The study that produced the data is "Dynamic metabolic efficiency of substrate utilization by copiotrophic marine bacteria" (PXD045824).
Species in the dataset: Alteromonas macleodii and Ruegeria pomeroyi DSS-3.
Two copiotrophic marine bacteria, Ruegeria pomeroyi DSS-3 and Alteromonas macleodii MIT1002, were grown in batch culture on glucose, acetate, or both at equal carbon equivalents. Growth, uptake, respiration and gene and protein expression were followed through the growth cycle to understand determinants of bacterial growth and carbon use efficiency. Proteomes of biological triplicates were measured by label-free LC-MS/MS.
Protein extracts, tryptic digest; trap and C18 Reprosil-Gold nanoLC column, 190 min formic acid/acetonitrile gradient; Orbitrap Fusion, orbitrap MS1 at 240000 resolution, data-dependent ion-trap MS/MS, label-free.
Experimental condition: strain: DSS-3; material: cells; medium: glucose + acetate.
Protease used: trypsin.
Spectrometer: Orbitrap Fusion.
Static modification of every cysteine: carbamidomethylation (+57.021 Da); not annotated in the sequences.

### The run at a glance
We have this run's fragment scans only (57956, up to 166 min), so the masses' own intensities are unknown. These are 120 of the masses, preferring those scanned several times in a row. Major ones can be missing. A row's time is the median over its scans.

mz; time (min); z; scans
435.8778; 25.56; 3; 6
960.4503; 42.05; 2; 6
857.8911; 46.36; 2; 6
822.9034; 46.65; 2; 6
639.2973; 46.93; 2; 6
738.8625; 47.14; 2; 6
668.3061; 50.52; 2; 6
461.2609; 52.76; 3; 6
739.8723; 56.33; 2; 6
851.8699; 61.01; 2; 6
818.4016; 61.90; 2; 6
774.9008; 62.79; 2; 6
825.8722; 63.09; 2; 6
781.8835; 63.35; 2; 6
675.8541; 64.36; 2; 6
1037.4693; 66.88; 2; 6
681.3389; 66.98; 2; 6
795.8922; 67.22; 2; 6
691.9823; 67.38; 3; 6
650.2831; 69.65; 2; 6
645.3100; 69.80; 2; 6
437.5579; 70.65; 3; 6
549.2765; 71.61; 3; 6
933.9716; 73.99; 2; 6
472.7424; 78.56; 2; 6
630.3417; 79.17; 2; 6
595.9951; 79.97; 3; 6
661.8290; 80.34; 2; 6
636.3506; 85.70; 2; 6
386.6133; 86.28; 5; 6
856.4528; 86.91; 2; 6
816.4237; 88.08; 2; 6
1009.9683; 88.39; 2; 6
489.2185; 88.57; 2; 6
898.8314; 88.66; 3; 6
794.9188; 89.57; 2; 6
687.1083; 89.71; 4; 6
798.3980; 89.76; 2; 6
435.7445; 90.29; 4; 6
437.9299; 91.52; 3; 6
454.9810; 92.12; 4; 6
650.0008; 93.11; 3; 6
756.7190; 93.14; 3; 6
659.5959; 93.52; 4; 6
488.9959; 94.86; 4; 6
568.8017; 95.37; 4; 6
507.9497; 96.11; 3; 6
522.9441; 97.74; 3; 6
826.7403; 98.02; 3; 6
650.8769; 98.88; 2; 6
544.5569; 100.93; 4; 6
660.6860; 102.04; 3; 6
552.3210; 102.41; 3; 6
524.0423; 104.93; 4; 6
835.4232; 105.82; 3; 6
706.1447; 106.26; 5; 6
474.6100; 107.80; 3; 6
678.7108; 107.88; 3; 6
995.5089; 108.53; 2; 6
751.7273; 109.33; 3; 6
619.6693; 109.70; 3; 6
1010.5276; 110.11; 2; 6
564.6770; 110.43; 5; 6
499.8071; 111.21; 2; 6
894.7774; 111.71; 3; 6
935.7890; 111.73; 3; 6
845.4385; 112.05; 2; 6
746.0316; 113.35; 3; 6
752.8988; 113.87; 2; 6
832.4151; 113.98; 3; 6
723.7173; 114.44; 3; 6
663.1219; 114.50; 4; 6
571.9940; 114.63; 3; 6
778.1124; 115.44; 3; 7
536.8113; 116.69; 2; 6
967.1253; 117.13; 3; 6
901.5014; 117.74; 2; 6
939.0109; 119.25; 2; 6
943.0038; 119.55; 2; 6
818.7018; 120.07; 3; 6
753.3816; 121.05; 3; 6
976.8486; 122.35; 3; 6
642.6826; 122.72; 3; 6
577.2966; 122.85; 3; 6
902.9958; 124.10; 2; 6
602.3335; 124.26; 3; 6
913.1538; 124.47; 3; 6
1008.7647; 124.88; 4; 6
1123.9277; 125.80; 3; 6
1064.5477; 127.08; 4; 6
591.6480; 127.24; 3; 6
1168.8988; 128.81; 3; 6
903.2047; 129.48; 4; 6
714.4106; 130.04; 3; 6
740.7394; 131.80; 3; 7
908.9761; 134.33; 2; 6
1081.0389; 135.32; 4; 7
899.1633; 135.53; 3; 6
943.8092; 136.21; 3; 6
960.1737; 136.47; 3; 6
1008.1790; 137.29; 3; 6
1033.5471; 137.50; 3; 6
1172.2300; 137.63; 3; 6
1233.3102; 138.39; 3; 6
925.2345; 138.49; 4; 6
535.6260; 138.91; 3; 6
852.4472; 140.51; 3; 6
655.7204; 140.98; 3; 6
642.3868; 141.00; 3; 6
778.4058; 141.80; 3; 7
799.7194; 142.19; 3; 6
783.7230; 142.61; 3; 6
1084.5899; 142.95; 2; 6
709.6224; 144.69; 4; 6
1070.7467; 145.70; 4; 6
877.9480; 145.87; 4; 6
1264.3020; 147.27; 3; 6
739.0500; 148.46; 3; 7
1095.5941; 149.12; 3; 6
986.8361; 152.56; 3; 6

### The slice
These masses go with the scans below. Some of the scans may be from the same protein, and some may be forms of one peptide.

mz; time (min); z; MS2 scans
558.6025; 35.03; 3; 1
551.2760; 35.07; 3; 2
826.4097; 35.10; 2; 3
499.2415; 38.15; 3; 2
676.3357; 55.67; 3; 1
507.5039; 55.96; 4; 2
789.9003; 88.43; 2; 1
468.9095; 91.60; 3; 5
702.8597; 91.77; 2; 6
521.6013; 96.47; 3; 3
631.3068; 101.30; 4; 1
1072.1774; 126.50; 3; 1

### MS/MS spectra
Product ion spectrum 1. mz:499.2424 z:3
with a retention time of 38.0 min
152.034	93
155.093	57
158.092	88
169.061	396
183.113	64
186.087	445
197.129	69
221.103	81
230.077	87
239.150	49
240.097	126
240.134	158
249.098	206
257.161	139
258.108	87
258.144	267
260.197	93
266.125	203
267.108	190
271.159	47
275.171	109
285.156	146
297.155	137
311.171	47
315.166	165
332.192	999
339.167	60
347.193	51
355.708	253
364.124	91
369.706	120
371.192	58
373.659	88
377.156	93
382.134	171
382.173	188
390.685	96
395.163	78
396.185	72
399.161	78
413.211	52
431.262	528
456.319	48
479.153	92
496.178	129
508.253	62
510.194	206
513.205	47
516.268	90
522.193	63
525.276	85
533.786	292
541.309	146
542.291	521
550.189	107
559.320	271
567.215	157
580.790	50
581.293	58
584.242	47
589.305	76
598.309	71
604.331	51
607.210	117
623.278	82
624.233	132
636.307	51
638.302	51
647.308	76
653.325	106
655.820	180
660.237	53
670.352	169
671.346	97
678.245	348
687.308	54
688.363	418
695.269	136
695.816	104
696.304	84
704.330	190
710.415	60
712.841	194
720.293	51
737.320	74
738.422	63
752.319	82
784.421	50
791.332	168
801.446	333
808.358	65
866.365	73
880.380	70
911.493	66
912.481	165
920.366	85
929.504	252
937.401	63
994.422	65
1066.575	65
Best hit: ANDEHQIEQVGQK (very strong)
From: Ketol-acid reductoisomerase (NADP(+)) (ilvC, Q5LTP7)
Peak assignments:
ion	m/z
y2	275.171
y3	332.192
y4	431.262
y5	559.320
y6	688.363
y7	801.446
y8	929.504
y9^2	533.786
y10^2	598.309
y11^2	655.820
y12^2	712.841
b2	186.087
b5	567.215
b6	695.269
b7	808.358
b8	937.401
y2-H2O	257.161
y2-NH3	258.144
y3-NH3	315.166
y5-NH3	542.291
y6-H2O	670.352
y7-NH3	784.421
y8-H2O	911.493
y8-NH3	912.481
y9-NH3^2	525.276
y10-H2O^2	589.305
y11-NH3^2	647.308
y12-NH3^2	704.330
b2-NH3	169.061
b5-NH3	550.189
b6-NH3	678.245
b7-NH3	791.332
b8-NH3	920.366
a2	158.092
int. ND	230.077
int. EQ-H2O	240.097
int. EH-H2O	249.098
int. EQ	258.108
int. HQ	266.125
int. EH	267.108
int. QVG	285.156
int. DEH-H2O	364.124
int. QIE	371.192
int. DEH	382.134
int. QVGQ	413.211
int. NDEH	496.178
int. EHQI	508.253
int. DEHQ	510.194

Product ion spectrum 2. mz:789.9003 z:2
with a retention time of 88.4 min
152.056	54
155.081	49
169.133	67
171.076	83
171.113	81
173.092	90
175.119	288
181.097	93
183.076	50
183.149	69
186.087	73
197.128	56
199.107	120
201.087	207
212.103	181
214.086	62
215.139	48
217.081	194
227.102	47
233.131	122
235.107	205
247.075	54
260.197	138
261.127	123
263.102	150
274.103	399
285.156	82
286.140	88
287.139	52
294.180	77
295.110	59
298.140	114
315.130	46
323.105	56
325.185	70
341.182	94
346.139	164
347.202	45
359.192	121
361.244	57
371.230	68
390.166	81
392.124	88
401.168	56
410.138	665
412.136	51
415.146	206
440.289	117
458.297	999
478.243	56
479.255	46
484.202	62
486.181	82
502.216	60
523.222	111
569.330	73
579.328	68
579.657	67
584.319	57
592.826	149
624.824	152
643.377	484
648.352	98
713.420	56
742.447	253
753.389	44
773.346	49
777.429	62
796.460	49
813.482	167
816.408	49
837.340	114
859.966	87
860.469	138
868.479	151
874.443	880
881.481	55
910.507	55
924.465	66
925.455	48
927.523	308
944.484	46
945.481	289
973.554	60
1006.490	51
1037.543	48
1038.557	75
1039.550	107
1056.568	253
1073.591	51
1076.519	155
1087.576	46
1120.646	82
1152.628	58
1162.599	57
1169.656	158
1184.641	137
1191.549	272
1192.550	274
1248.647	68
Best hit: DFM[Oxidation]LENAVGQPTIK (strong)
From: Ketol-acid reductoisomerase (NADP(+)) (ilvC, Q5LTP7)
Peak assignments:
ion	m/z
y2	260.197
y3	361.244
y4	458.297
y6	643.377
y7	742.447
y8	813.482
y9	927.523
y10	1056.568
y11	1169.656
b2	263.102
b3	410.138
b4	523.222
b7	837.340
y4-H2O	440.289
y5-NH3	569.330
y8-NH3	796.460
y9-NH3	910.507
y10-H2O	1038.557
y10-NH3	1039.550
y11-NH3	1152.628
b3-CH4SO	346.139
b3-H2O	392.124
b7-CH4SO	773.346
a2	235.107
int. NAV	285.156
int. ENA	315.130
int. M[Oxidation]LE	390.166
Probable second peptide in the scan: TDGIDMAPEAVMATR, 2+, precursor 789.37. Ions: y1 175.119, b2 217.081, b3 274.103, y3 347.202, y4 478.243, b5 502.216, y6 648.352, y8 874.443, y9 945.481, y10 1076.519, y11 1191.549

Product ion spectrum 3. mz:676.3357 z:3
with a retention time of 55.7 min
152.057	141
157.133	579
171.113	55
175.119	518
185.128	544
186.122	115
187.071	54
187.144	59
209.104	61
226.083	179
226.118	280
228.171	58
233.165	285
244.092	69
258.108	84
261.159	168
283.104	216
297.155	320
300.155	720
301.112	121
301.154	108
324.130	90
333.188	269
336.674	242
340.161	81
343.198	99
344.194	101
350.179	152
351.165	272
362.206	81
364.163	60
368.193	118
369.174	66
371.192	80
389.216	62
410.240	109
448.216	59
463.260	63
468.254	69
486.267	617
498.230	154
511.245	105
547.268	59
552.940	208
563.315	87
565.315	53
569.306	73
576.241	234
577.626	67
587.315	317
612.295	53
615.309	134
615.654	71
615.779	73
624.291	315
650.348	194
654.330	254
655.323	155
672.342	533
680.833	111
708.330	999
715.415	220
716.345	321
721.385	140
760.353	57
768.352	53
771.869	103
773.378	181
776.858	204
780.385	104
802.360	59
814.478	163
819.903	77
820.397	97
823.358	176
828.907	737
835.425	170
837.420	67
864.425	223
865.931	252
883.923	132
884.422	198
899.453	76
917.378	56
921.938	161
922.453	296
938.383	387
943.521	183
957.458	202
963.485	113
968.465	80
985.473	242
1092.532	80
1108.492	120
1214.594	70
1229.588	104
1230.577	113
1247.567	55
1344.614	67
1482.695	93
Best hit: IADAPQALPEHPDPERDR (very strong)
From: SURF1-like protein (SPO3072, Q5LNY1)
Peak assignments:
ion	m/z
y1	175.119
y5	672.342
y5^2	336.674
y7	884.422
y8^2	511.245
y10	1247.567
y10^2	624.291
y11^2	680.833
y12^2	716.345
y13^2	780.385
y14^2	828.907
y15^2	864.425
y16^2	921.938
y17^2	957.458
b2	185.128
b3	300.155
b4	371.192
y5-H2O	654.330
y10-NH3^2	615.779
y13-NH3^2	771.869
y14-H2O^2	819.903
y14-NH3^2	820.397
a2	157.133
a4	343.198
int. ADA	258.108
int. APQ	297.155
int. PEH	364.163
int. APQA	368.193
int. PQAL	410.240
int. DPER	498.230
int. PEHPD	576.241
Probable second peptide in the scan: ALIGKDEGDSVEVKTPGGQK, 3+, precursor 676.69. Ions: y4 389.216, y5 486.267, y6 587.315, y8 814.478, y9 943.521, b12 1214.594

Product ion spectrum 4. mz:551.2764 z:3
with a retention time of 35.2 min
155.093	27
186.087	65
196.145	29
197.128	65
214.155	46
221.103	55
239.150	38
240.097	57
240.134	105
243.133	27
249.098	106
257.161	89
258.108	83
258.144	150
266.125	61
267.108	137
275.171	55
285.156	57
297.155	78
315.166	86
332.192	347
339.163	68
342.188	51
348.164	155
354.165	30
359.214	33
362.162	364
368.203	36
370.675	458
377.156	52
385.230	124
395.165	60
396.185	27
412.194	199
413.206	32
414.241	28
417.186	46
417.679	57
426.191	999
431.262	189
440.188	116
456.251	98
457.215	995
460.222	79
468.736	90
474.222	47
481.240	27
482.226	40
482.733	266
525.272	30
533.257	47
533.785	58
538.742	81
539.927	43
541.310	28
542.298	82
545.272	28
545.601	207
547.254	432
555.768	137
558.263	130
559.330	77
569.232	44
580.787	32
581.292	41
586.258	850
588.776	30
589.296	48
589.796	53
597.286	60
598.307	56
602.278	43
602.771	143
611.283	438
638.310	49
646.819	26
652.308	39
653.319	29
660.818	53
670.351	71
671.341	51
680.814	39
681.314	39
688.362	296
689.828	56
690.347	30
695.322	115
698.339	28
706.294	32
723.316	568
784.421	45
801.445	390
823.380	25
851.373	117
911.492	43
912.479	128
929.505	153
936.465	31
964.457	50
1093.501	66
Against scan 1, the neutral mass is about 156.10 Da heavier. Recurring here: that scan's y2, y3, y4, y6, y7, y8, y9^2 and y10^2. Moved by the same mass: scan 1's b2 to 342.188 (b3 here), b5 to 723.316 (b6 here), b6 to 851.373 (b7 here), b7 to 964.457 (b8 here), b8 to 1093.501 (b9 here).
Best hit: RANDEHQIEQVGQK (very strong)
From: Ketol-acid reductoisomerase (NADP(+)) (ilvC, Q5LTP7)
Peak assignments:
ion	m/z
y2	275.171
y3	332.192
y4	431.262
y6	688.362
y7	801.445
y8	929.505
y9^2	533.785
y10^2	598.307
b3	342.188
b4	457.215
b5	586.258
b6	723.316
b6^2	362.162
b7	851.373
b7^2	426.191
b8	964.457
b8^2	482.733
b9	1093.501
b9^2	547.254
b10^2	611.283
b11^2	660.818
y2-H2O	257.161
y2-NH3	258.144
y3-NH3	315.166
y5-NH3	542.298
y6-H2O	670.351
y6-NH3	671.341
y7-NH3	784.421
y8-H2O	911.492
y8-NH3	912.479
y8-H2O^2	456.251
y9-NH3^2	525.272
y10-H2O^2	589.296
y10-NH3^2	589.796
y11-H2O^2	646.819
b4-NH3	440.188
b5-NH3	569.232
b6-NH3	706.294
b7-H2O^2	417.186
b7-NH3^2	417.679
b8-NH3^2	474.222
b9-NH3^2	538.742
b10-H2O^2	602.278
b10-NH3^2	602.771
b11-NH3^2	652.308
b12-NH3^2	680.814
a5	558.263
a6	695.322
a7	823.380
a8	936.465
precursor-H2O^3	545.272
precursor-NH3^3	545.601
int. AN	186.087
int. EQ-H2O	240.097
int. IE	243.133
int. EH-H2O	249.098
int. EQ	258.108
int. HQ	266.125
int. EH	267.108
int. QVG	285.156
int. EHQ-H2O	377.156
int. EHQ	395.165
b12-NH3^2+i	681.314

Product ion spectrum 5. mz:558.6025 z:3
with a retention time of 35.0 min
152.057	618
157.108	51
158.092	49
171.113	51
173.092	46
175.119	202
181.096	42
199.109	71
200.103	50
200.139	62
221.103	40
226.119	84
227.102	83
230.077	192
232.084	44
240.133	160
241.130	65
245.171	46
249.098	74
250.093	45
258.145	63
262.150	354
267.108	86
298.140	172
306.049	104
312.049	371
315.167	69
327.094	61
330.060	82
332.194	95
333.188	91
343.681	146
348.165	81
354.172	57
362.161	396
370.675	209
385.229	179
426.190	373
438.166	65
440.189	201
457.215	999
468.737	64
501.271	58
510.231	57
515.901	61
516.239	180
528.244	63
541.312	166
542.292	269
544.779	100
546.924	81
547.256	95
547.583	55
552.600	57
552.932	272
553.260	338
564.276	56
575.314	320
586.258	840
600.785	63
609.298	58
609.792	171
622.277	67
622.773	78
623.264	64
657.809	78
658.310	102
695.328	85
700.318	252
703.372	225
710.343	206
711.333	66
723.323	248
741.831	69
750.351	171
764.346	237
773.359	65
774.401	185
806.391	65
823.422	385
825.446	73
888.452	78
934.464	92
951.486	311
Relative to scan 4, the neutral mass is about 21.98 Da heavier. Shared peaks include that scan's b4, b5, b6, b6^2, b7^2 and y3. Shifted by that mass, divided by the ion's charge: scan 4's b10^2 to 622.277, y6 to 710.343, y7 to 823.422, y8 to 951.486, y9^2 to 544.779.
Best hit: RANDEHQIEQVGQK + a sodium ion in place of a proton (+21.982 Da) (site open) (strong)
From: Ketol-acid reductoisomerase (NADP(+)) (ilvC, Q5LTP7)
Peak assignments:
ion	m/z
y3	332.194
y6	710.343
y7	823.422
y8	951.486
y9^2	544.779
y10^2	609.298
b4	457.215
b5	586.258
b6	723.323
b6^2	362.161
b7^2	426.190
b10^2	622.277
b12^2	700.318
b13^2	764.346
y2-NH3	258.145
y3-NH3	315.167
y5-NH3	542.292
y7-NH3	806.391
y8-NH3	934.464
y10-NH3^2	600.785
y11-H2O^2	657.809
y13-H2O^2	750.351
b4-NH3	440.189
precursor-H2O^3	552.600
precursor-NH3^3	552.932
int. ND	230.077
int. EH-H2O	249.098
int. EH	267.108
b10^2+i	622.773
y11-H2O^2+i	658.310

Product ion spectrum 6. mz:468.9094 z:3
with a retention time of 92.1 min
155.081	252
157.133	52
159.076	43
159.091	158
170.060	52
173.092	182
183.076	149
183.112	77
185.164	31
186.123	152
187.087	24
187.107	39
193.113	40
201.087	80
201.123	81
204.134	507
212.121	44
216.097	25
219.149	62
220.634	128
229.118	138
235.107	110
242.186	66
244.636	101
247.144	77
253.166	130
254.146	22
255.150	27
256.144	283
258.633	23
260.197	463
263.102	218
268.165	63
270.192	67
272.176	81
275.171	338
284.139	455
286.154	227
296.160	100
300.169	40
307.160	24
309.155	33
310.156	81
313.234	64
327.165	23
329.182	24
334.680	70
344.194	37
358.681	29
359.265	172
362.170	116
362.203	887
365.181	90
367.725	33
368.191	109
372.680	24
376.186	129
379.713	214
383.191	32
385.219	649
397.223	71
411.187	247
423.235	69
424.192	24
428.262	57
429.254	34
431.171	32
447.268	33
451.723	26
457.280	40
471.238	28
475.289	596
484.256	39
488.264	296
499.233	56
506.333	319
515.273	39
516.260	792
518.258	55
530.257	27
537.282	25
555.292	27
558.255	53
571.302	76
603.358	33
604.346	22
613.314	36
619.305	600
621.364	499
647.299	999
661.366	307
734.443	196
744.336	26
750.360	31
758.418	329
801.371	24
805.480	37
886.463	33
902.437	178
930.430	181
Best hit: LRDMMPWISAGK (very strong)
From: Ketol-acid reductoisomerase (NADP(+)) (ilvC, Q5LTP7)
Peak assignments:
ion	m/z
y2	204.134
y3	275.171
y4	362.203
y5	475.289
y6	661.366
y7	758.418
y7^2	379.713
b2	270.192
b3	385.219
b3^2	193.113
b4	516.260
b4^2	258.633
b5	647.299
b6^2	372.680
b7	930.430
y2-H2O	186.123
y2-NH3	187.107
y4-H2O	344.194
y4-NH3^2	173.092
y5-H2O	457.280
b2-NH3	253.166
b3-NH3	368.191
b4-NH3	499.233
a4	488.264
a5	619.305
a7	902.437
int. SA	159.076
int. IS-H2O	183.112
int. IS	201.123
int. SAG	216.097
int. PW-CO	256.144
int. WI-CO	272.176
int. PW	284.139
int. WI	300.169
int. ISAG	329.182
int. PWI	397.223
int. PWIS	484.256
int. PWISA	555.292
W immonium	159.091
Probable second peptide in the scan: EALDFVLK, 2+, precursor 467.77. Ions: b2 201.087, y2 260.197, y3 359.265, y4 506.333, y6 734.443, y7 805.480

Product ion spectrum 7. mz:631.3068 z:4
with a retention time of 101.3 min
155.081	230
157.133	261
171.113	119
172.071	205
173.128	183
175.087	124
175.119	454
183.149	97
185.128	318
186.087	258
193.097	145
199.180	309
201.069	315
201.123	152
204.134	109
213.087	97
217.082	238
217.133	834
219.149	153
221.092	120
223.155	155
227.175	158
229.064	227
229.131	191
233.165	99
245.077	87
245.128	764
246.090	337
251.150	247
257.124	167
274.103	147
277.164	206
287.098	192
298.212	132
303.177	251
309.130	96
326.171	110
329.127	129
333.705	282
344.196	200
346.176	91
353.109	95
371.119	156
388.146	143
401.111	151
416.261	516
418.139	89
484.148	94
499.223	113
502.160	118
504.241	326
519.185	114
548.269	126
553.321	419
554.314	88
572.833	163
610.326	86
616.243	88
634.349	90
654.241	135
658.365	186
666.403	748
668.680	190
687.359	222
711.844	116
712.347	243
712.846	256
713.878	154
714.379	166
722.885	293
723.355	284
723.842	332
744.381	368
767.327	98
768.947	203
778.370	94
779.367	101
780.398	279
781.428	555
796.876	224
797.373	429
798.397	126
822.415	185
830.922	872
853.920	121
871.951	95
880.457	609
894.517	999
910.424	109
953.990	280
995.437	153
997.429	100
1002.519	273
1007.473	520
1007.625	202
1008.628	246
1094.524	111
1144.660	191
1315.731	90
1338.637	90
Best hit: MNGDTPFVTDEGNHILDLHLQR (very strong)
From: Ribose-5-phosphate isomerase A (rpiA, Q5LTT5)
Peak assignments:
ion	m/z
y1	175.119
y2	303.177
y3	416.261
y4	553.321
y4^2	277.164
y5	666.403
y5^2	333.705
y6	781.428
y7	894.517
y9	1144.660
y9^2	572.833
y11	1315.731
y11^2	658.365
y12^2	722.885
y13^2	780.398
y14^2	830.922
y15^2	880.457
y16^2	953.990
y17^2	1002.519
y17^3	668.680
b2	246.090
b4	418.139
b5	519.185
b6	616.243
y12-H2O^2	713.878
y12-NH3^2	714.379
y14-NH3^2	822.415
y15-NH3^2	871.951
b2-NH3	229.064
b4-NH3	401.111
b5-NH3	502.160
int. NG	172.071
int. VT-CO	173.128
int. IL-CO	199.180
int. VT	201.123
int. DT	217.082
int. PF-CO	217.133
int. HI-CO	223.155
int. IL	227.175
int. DE	245.077
int. PF	245.128
int. HI	251.150
int. GDT	274.103
int. NGD	287.098
int. GNH	309.130
int. PFV	344.196
int. TPF	346.176
int. NGDT	388.146

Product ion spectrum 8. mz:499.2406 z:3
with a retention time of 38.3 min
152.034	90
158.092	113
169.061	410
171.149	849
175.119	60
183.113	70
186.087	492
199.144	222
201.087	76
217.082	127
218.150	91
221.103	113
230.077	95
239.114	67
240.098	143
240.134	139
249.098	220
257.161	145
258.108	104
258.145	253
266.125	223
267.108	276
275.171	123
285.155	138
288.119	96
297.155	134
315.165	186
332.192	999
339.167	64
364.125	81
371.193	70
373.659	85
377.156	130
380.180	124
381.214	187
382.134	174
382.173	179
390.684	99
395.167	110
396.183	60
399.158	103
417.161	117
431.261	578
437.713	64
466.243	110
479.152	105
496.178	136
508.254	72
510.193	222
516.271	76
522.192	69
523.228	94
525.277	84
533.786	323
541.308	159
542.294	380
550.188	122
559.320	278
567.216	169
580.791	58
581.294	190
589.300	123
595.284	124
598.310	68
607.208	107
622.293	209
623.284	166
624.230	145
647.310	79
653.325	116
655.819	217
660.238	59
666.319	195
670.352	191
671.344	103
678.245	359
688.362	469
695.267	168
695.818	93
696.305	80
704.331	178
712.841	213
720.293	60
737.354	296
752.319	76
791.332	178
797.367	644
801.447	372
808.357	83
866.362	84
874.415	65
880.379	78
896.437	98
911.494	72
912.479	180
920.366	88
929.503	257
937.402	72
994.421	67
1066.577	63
Same precursor as scan 1 and at about the same time. Recurring here: scan 1's y5, y6, y7, y8, y9^2, y10^2, y11^2 and y12^2.
Best hit: ANDEHQIEQVGQK (very strong)
From: Ketol-acid reductoisomerase (NADP(+)) (ilvC, Q5LTP7)
Peak assignments:
ion	m/z
y2	275.171
y3	332.192
y4	431.261
y5	559.320
y6	688.362
y7	801.447
y8	929.503
y9^2	533.786
y10^2	598.310
y11^2	655.819
y12^2	712.841
b2	186.087
b5	567.216
b6	695.267
b7	808.357
b8	937.402
y2-H2O	257.161
y2-NH3	258.145
y3-NH3	315.165
y5-NH3	542.294
y6-H2O	670.352
y8-H2O	911.494
y8-NH3	912.479
y9-NH3^2	525.277
y10-H2O^2	589.300
y11-NH3^2	647.310
y12-NH3^2	704.331
b2-NH3	169.061
b5-NH3	550.188
b6-NH3	678.245
b7-NH3	791.332
b8-NH3	920.366
a2	158.092
int. ND	230.077
int. EH-CO	239.114
int. EQ-H2O	240.098
int. EH-H2O	249.098
int. EQ	258.108
int. HQ	266.125
int. EH	267.108
int. QVG	285.155
int. DEH-H2O	364.125
int. QIE	371.193
int. EHQ-H2O	377.156
int. DEH	382.134
int. EHQ	395.167
int. NDEH	496.178
int. EHQI	508.254
int. DEHQ	510.193
Probable second peptide in the scan: VVSEAEYAK, 2+, precursor 498.26. Ions: b2 199.144, y2 218.150, y3 381.214, y5 581.294, y7 797.367, y8 896.437

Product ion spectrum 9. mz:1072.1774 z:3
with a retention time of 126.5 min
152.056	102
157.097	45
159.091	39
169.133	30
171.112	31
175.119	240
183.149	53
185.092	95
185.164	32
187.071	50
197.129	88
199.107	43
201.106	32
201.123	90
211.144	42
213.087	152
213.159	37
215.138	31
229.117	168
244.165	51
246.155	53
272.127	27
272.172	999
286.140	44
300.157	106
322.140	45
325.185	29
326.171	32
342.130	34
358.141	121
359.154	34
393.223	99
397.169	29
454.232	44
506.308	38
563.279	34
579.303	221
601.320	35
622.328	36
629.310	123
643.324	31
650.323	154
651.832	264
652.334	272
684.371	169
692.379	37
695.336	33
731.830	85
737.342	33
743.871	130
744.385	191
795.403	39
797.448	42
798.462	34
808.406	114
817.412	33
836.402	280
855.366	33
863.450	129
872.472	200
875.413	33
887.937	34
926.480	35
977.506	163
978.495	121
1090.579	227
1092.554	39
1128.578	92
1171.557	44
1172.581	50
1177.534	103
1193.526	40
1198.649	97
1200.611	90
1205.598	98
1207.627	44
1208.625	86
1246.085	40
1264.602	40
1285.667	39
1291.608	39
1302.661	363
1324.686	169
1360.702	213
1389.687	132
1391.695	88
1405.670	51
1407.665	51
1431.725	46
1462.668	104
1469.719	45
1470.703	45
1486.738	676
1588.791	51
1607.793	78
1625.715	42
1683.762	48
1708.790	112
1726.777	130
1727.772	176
Best hit: VEGNLHWPDEIDGYTPSPDLNGNIWFAR as its M+2 isotope (very strong)
From: SURF1-like protein (SPO3072, Q5LNY1)
Peak assignments:
ion	m/z
y1	175.119
y2	246.155
y3	393.223
y4	579.303
y5	692.379
y7	863.450
y8	977.506
y9	1090.579
y10	1205.598
y11	1302.661
y11^2	651.832
y12	1389.687
y12^2	695.336
y13	1486.738
y13^2	743.871
b2	229.117
b3	286.140
b6	650.323
b7	836.402
b10	1177.534
b13	1462.668
b13^2	731.830
b14	1625.715
b15	1726.777
y11-NH3^2	643.324
y13-NH3	1469.719
b15-NH3^2	855.366
a2	201.123
a6	622.328
a7	808.406
int. PS-CO	157.097
int. TP-CO	171.112
int. PS	185.092
int. EG	187.071
int. TP	199.107
int. PD	213.087
int. GYT	322.140
int. PDL	326.171
int. PDE	342.130
int. PSPD	397.169
W immonium	159.091
y11^2+i	652.334
b15+i	1727.772

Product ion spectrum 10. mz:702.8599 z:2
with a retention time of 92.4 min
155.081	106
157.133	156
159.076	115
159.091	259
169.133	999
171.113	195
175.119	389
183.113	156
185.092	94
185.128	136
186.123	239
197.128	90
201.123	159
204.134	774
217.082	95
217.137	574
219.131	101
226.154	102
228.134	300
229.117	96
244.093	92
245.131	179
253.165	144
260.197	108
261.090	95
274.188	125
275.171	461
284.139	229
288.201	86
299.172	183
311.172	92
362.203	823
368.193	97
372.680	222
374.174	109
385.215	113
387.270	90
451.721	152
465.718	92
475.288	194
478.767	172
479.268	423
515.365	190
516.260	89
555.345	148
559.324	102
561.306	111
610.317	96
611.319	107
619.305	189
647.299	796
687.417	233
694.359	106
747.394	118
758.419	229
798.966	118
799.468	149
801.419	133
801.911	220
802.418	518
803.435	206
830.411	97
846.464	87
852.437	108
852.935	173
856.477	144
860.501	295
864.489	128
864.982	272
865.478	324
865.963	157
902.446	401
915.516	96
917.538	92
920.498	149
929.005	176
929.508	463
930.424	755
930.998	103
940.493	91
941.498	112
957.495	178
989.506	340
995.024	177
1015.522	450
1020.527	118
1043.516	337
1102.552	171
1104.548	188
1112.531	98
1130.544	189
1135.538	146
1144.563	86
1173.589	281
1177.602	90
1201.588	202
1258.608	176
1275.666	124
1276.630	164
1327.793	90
Same neutral mass as scan 6, at another charge and at about the same time. Recurring here: that scan's b5, b6^2, b7, y2, y3, y4, y5 and y7.
Best hit: LRDMMPWISAGK (very strong)
From: Ketol-acid reductoisomerase (NADP(+)) (ilvC, Q5LTP7)
Peak assignments:
ion	m/z
y2	204.134
y3	275.171
y4	362.203
y5	475.288
y7	758.419
b3	385.215
b4	516.260
b5	647.299
b6^2	372.680
b7	930.424
b7^2	465.718
b8	1043.516
b9	1130.544
b10	1201.588
b11	1258.608
y2-H2O	186.123
b2-NH3	253.165
b3-NH3	368.193
b9-H2O	1112.531
a5	619.305
a8	1015.522
a9	1102.552
a10	1173.589
W immonium	159.091

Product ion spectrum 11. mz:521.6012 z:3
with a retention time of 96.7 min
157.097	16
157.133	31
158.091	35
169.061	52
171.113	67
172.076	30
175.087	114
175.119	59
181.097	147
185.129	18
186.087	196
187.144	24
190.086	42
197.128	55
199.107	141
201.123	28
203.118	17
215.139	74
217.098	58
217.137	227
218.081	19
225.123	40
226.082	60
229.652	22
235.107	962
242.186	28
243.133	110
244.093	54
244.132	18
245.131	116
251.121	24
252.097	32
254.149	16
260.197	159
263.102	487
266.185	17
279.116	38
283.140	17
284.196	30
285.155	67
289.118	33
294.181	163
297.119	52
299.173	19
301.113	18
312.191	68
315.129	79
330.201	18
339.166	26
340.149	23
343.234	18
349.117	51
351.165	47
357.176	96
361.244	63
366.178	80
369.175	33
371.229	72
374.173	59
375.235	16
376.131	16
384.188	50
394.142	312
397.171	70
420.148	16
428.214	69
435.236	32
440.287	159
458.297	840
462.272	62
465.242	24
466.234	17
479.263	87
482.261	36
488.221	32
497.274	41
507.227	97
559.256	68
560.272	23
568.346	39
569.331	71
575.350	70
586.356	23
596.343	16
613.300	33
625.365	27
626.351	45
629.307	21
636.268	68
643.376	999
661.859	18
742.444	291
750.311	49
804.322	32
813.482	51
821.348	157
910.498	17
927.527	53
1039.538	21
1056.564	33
Against scan 2, this peptide measures about 16.00 Da lighter. The peaks in common include that scan's y2, y3, y4, y6, y7, y8, y9 and y10. Shifted by that mass: scan 2's b3 to 394.142, b4 to 507.227, b7 to 821.348.
Best hit: DFMLENAVGQPTIK (very strong)
From: Ketol-acid reductoisomerase (NADP(+)) (ilvC, Q5LTP7)
Peak assignments:
ion	m/z
y2	260.197
y3	361.244
y4	458.297
y4^2	229.652
y5	586.356
y6	643.376
y7	742.444
y8	813.482
y9	927.527
y10	1056.564
b2	263.102
b3	394.142
b4	507.227
b5	636.268
b6	750.311
b7	821.348
y2-H2O	242.186
y3-H2O	343.234
y4-H2O	440.287
y5-H2O	568.346
y5-NH3	569.331
y6-H2O	625.365
y6-NH3	626.351
y9-NH3	910.498
y10-NH3	1039.538
b3-H2O	376.131
b7-NH3	804.322
a2	235.107
int. VG	157.097
int. NA-CO	158.091
int. AV	171.113
int. PT-H2O	181.097
int. NA	186.087
int. TI-CO	187.144
int. TI-H2O	197.128
int. PT	199.107
int. TI	215.139
int. ML-CO	217.137
int. LE-H2O	225.123
int. EN-H2O	226.082
int. LE	243.133
int. EN	244.093
int. ML	245.131
int. FM-CO	251.121
int. FM	279.116
int. GQP	283.140
int. NAV	285.155
int. PTI-H2O	294.181
int. ENA-H2O	297.119
int. PTI	312.191
int. ENA	315.129
int. LEN-H2O	339.166
int. LEN	357.176
int. MLE	374.173
int. GQPT	384.188
int. LENA	428.214

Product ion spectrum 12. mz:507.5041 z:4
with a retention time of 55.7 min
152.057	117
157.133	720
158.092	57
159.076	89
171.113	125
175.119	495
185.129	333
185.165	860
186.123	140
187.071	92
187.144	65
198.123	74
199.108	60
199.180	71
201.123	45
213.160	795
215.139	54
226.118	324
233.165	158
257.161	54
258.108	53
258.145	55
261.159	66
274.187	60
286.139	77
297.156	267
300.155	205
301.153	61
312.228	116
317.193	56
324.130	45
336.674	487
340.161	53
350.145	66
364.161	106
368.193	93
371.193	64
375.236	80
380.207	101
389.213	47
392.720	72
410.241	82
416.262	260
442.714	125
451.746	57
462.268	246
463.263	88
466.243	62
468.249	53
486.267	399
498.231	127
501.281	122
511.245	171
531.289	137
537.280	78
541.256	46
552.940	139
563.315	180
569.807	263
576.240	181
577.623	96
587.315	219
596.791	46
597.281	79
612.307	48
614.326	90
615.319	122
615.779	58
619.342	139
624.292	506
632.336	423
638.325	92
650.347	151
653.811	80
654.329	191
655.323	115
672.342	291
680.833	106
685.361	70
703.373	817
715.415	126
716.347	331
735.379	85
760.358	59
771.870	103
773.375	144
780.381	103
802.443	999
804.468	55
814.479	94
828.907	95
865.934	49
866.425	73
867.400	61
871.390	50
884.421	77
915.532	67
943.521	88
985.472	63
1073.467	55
Same neutral mass as scan 3, at another charge and at about the same time. Shared peaks include that scan's y5^2, y7, y8^2, y10^2, y11^2, y12^2, y13^2 and y14^2.
Best hit: IADAPQALPEHPDPERDR (very strong)
From: SURF1-like protein (SPO3072, Q5LNY1)
Peak assignments:
ion	m/z
y1	175.119
y5	672.342
y5^2	336.674
y7	884.421
y7^2	442.714
y8^2	511.245
y10^2	624.292
y11^2	680.833
y12^2	716.347
y13^2	780.381
y14^2	828.907
y14^3	552.940
b2	185.129
b3	300.155
b4	371.193
b5	468.249
y1-NH3	158.092
y5-H2O	654.329
y7-NH3	867.400
y10-NH3^2	615.779
y13-NH3^2	771.870
b12-NH3^2	612.307
a2	157.133
int. ADA	258.108
int. APQ	297.156
int. HPD	350.145
int. PEH	364.161
int. APQA	368.193
int. PQAL	410.241
int. DPER	498.231
int. PEHPD	576.240
Probable second peptide in the scan: IFTLHADHEQNASTSTVR, 4+, precursor 507.50. Ions: b2 261.159, y2 274.187, y3 375.236, y4 462.268, y5 563.315, y6 650.347

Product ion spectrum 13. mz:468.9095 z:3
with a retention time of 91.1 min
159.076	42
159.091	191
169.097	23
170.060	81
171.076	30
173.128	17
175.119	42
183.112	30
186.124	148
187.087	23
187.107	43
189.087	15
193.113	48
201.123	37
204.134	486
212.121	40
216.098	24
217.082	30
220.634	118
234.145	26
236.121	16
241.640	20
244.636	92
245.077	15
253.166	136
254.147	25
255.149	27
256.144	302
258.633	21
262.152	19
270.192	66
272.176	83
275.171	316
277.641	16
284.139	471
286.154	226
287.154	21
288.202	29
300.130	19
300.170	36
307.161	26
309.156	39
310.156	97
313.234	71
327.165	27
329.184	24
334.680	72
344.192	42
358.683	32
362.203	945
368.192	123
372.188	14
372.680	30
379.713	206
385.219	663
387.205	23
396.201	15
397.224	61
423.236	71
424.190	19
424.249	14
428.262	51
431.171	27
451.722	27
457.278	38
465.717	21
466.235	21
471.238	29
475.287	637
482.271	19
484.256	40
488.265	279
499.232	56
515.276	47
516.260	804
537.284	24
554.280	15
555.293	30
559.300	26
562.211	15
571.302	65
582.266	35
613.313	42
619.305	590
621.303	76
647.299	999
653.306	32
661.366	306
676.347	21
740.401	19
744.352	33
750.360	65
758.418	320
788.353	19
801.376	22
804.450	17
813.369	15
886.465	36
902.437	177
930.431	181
The same precursor as scan 6. Recurring here: that scan's b7, y2, y3, y4, y5, y6, y7 and y7^2.
Best hit: LRDMMPWISAGK (very strong)
From: Ketol-acid reductoisomerase (NADP(+)) (ilvC, Q5LTP7)
Peak assignments:
ion	m/z
y2	204.134
y3	275.171
y4	362.203
y5	475.287
y6	661.366
y7	758.418
y7^2	379.713
b2	270.192
b3	385.219
b3^2	193.113
b4	516.260
b4^2	258.633
b5	647.299
b6	744.352
b6^2	372.680
b7	930.431
b7^2	465.717
y2-H2O	186.124
y2-NH3	187.107
y4-H2O	344.192
y5-H2O	457.278
y7-H2O	740.401
b2-NH3	253.166
b3-NH3	368.192
b4-NH3	499.232
a4	488.265
a5	619.305
a7	902.437
int. SA	159.076
int. IS-CO	173.128
int. IS-H2O	183.112
int. IS	201.123
int. SAG	216.098
int. PW-CO	256.144
int. WI-CO	272.176
int. PW	284.139
int. WI	300.170
int. ISAG	329.184
int. WIS	387.205
int. PWI	397.224
int. PWIS	484.256
int. PWISA	555.293
W immonium	159.091

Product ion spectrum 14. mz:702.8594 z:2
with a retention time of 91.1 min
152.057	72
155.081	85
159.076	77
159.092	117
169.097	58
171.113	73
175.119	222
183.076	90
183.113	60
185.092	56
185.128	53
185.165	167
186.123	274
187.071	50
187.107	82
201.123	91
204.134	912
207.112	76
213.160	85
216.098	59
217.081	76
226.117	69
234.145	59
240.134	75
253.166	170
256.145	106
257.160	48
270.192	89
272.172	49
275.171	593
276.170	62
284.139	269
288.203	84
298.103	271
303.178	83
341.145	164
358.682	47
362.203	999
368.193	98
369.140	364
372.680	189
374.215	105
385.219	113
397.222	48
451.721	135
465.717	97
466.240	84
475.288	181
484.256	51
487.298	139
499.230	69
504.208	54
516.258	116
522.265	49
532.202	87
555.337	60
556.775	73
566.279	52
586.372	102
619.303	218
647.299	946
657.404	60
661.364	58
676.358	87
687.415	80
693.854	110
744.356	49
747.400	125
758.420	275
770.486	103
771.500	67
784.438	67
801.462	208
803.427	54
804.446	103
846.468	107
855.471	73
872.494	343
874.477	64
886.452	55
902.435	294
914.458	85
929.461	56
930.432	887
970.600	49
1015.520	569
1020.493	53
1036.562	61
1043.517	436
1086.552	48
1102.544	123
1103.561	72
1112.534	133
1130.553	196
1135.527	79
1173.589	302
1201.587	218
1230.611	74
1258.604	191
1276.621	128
Same precursor as scan 10. Shared peaks include that scan's b9, b10, b11, y2, y3, y4, y5 and y7.
Best hit: LRDMMPWISAGK (very strong)
From: Ketol-acid reductoisomerase (NADP(+)) (ilvC, Q5LTP7)
Peak assignments:
ion	m/z
y2	204.134
y3	275.171
y4	362.203
y5	475.288
y6	661.364
y7	758.420
y9	1020.493
y10	1135.527
b2	270.192
b3	385.219
b4	516.258
b5	647.299
b6	744.356
b6^2	372.680
b7	930.432
b7^2	465.717
b8	1043.517
b8^2	522.265
b9	1130.553
b10	1201.587
b11	1258.604
y2-H2O	186.123
y2-NH3	187.107
y3-H2O	257.160
b2-NH3	253.166
b3-NH3	368.193
b4-NH3	499.230
b9-H2O	1112.534
b9-H2O^2	556.775
a5	619.303
a7	902.435
a8	1015.520
a10	1173.589
a11	1230.611
precursor-H2O^2	693.854
int. SA	159.076
int. IS-H2O	183.113
int. IS	201.123
int. SAG	216.098
int. PW-CO	256.145
int. PW	284.139
int. PWI	397.222
int. PWIS	484.256
W immonium	159.092

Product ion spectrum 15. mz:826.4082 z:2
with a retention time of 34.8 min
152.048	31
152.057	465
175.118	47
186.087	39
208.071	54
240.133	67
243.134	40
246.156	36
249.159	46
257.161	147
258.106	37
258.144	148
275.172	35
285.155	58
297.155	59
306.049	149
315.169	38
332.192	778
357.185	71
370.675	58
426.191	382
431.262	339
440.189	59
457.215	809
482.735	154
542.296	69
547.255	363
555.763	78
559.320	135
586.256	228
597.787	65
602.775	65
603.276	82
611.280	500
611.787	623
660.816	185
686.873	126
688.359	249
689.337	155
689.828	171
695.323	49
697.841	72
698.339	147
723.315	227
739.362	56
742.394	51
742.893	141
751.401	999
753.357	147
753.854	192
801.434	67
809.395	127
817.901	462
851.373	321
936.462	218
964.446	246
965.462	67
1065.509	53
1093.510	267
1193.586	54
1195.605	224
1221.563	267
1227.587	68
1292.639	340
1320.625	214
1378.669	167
The same neutral mass as scan 4, at another charge and at about the same time. Shared peaks include scan 4's b9^2, b10^2, b11^2, y2, y3, y4, y6 and y7.
Best hit: RANDEHQIEQVGQK (very strong)
From: Ketol-acid reductoisomerase (NADP(+)) (ilvC, Q5LTP7)
Peak assignments:
ion	m/z
y2	275.172
y3	332.192
y4	431.262
y5	559.320
y6	688.359
y7	801.434
y10	1195.605
b4	457.215
b5	586.256
b6	723.315
b7	851.373
b7^2	426.191
b8	964.446
b8^2	482.735
b9	1093.510
b9^2	547.255
b10	1221.563
b10^2	611.280
b11	1320.625
b11^2	660.816
b12^2	689.337
b13^2	753.357
y2-H2O	257.161
y2-NH3	258.144
y3-NH3	315.169
y5-NH3	542.296
y11-H2O	1292.639
y13-H2O^2	739.362
b4-NH3	440.189
b10-NH3^2	602.775
a6	695.323
a8	936.462
a9	1065.509
precursor-NH3^2	817.901
int. AN	186.087
int. IE	243.134
int. EQ	258.106
int. QVG	285.155
b10-NH3^2+i	603.276
b10^2+i	611.787
b13^2+i	753.854

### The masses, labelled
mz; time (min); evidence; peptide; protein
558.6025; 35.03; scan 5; RANDEHQIEQVGQK and a sodium ion in place of a proton (+21.982 Da), position not fixed by the fragments; ilvC
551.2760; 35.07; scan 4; RANDEHQIEQVGQK; ilvC
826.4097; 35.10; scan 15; RANDEHQIEQVGQK; ilvC
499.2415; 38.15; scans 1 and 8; ANDEHQIEQVGQK; ilvC
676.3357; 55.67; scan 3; IADAPQALPEHPDPERDR; SURF1-like protein (Q5LNY1)
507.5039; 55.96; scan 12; IADAPQALPEHPDPERDR; SURF1-like protein (Q5LNY1)
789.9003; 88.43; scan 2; DFM[Oxidation]LENAVGQPTIK; ilvC
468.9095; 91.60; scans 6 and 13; LRDMMPWISAGK; ilvC
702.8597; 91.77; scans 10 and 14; LRDMMPWISAGK; ilvC
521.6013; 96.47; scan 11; DFMLENAVGQPTIK; ilvC
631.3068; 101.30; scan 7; MNGDTPFVTDEGNHILDLHLQR; rpiA
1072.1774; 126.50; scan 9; VEGNLHWPDEIDGYTPSPDLNGNIWFAR as its M+2 isotope; SURF1-like protein (Q5LNY1)

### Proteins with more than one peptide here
- Scans 1, 2, 4, 5, 6, 8, 10, 11, 13, 14 and 15: 4 peptides of Ketol-acid reductoisomerase (NADP(+)) (ilvC, Q5LTP7). These scans cover residues 291-304 and 308-333 of its 340 residues.
- Scans 3, 9 and 12: 2 peptides of SURF1-like protein (SPO3072, Q5LNY1). These scans cover residues 43-60 and 125-152 of its 223 residues.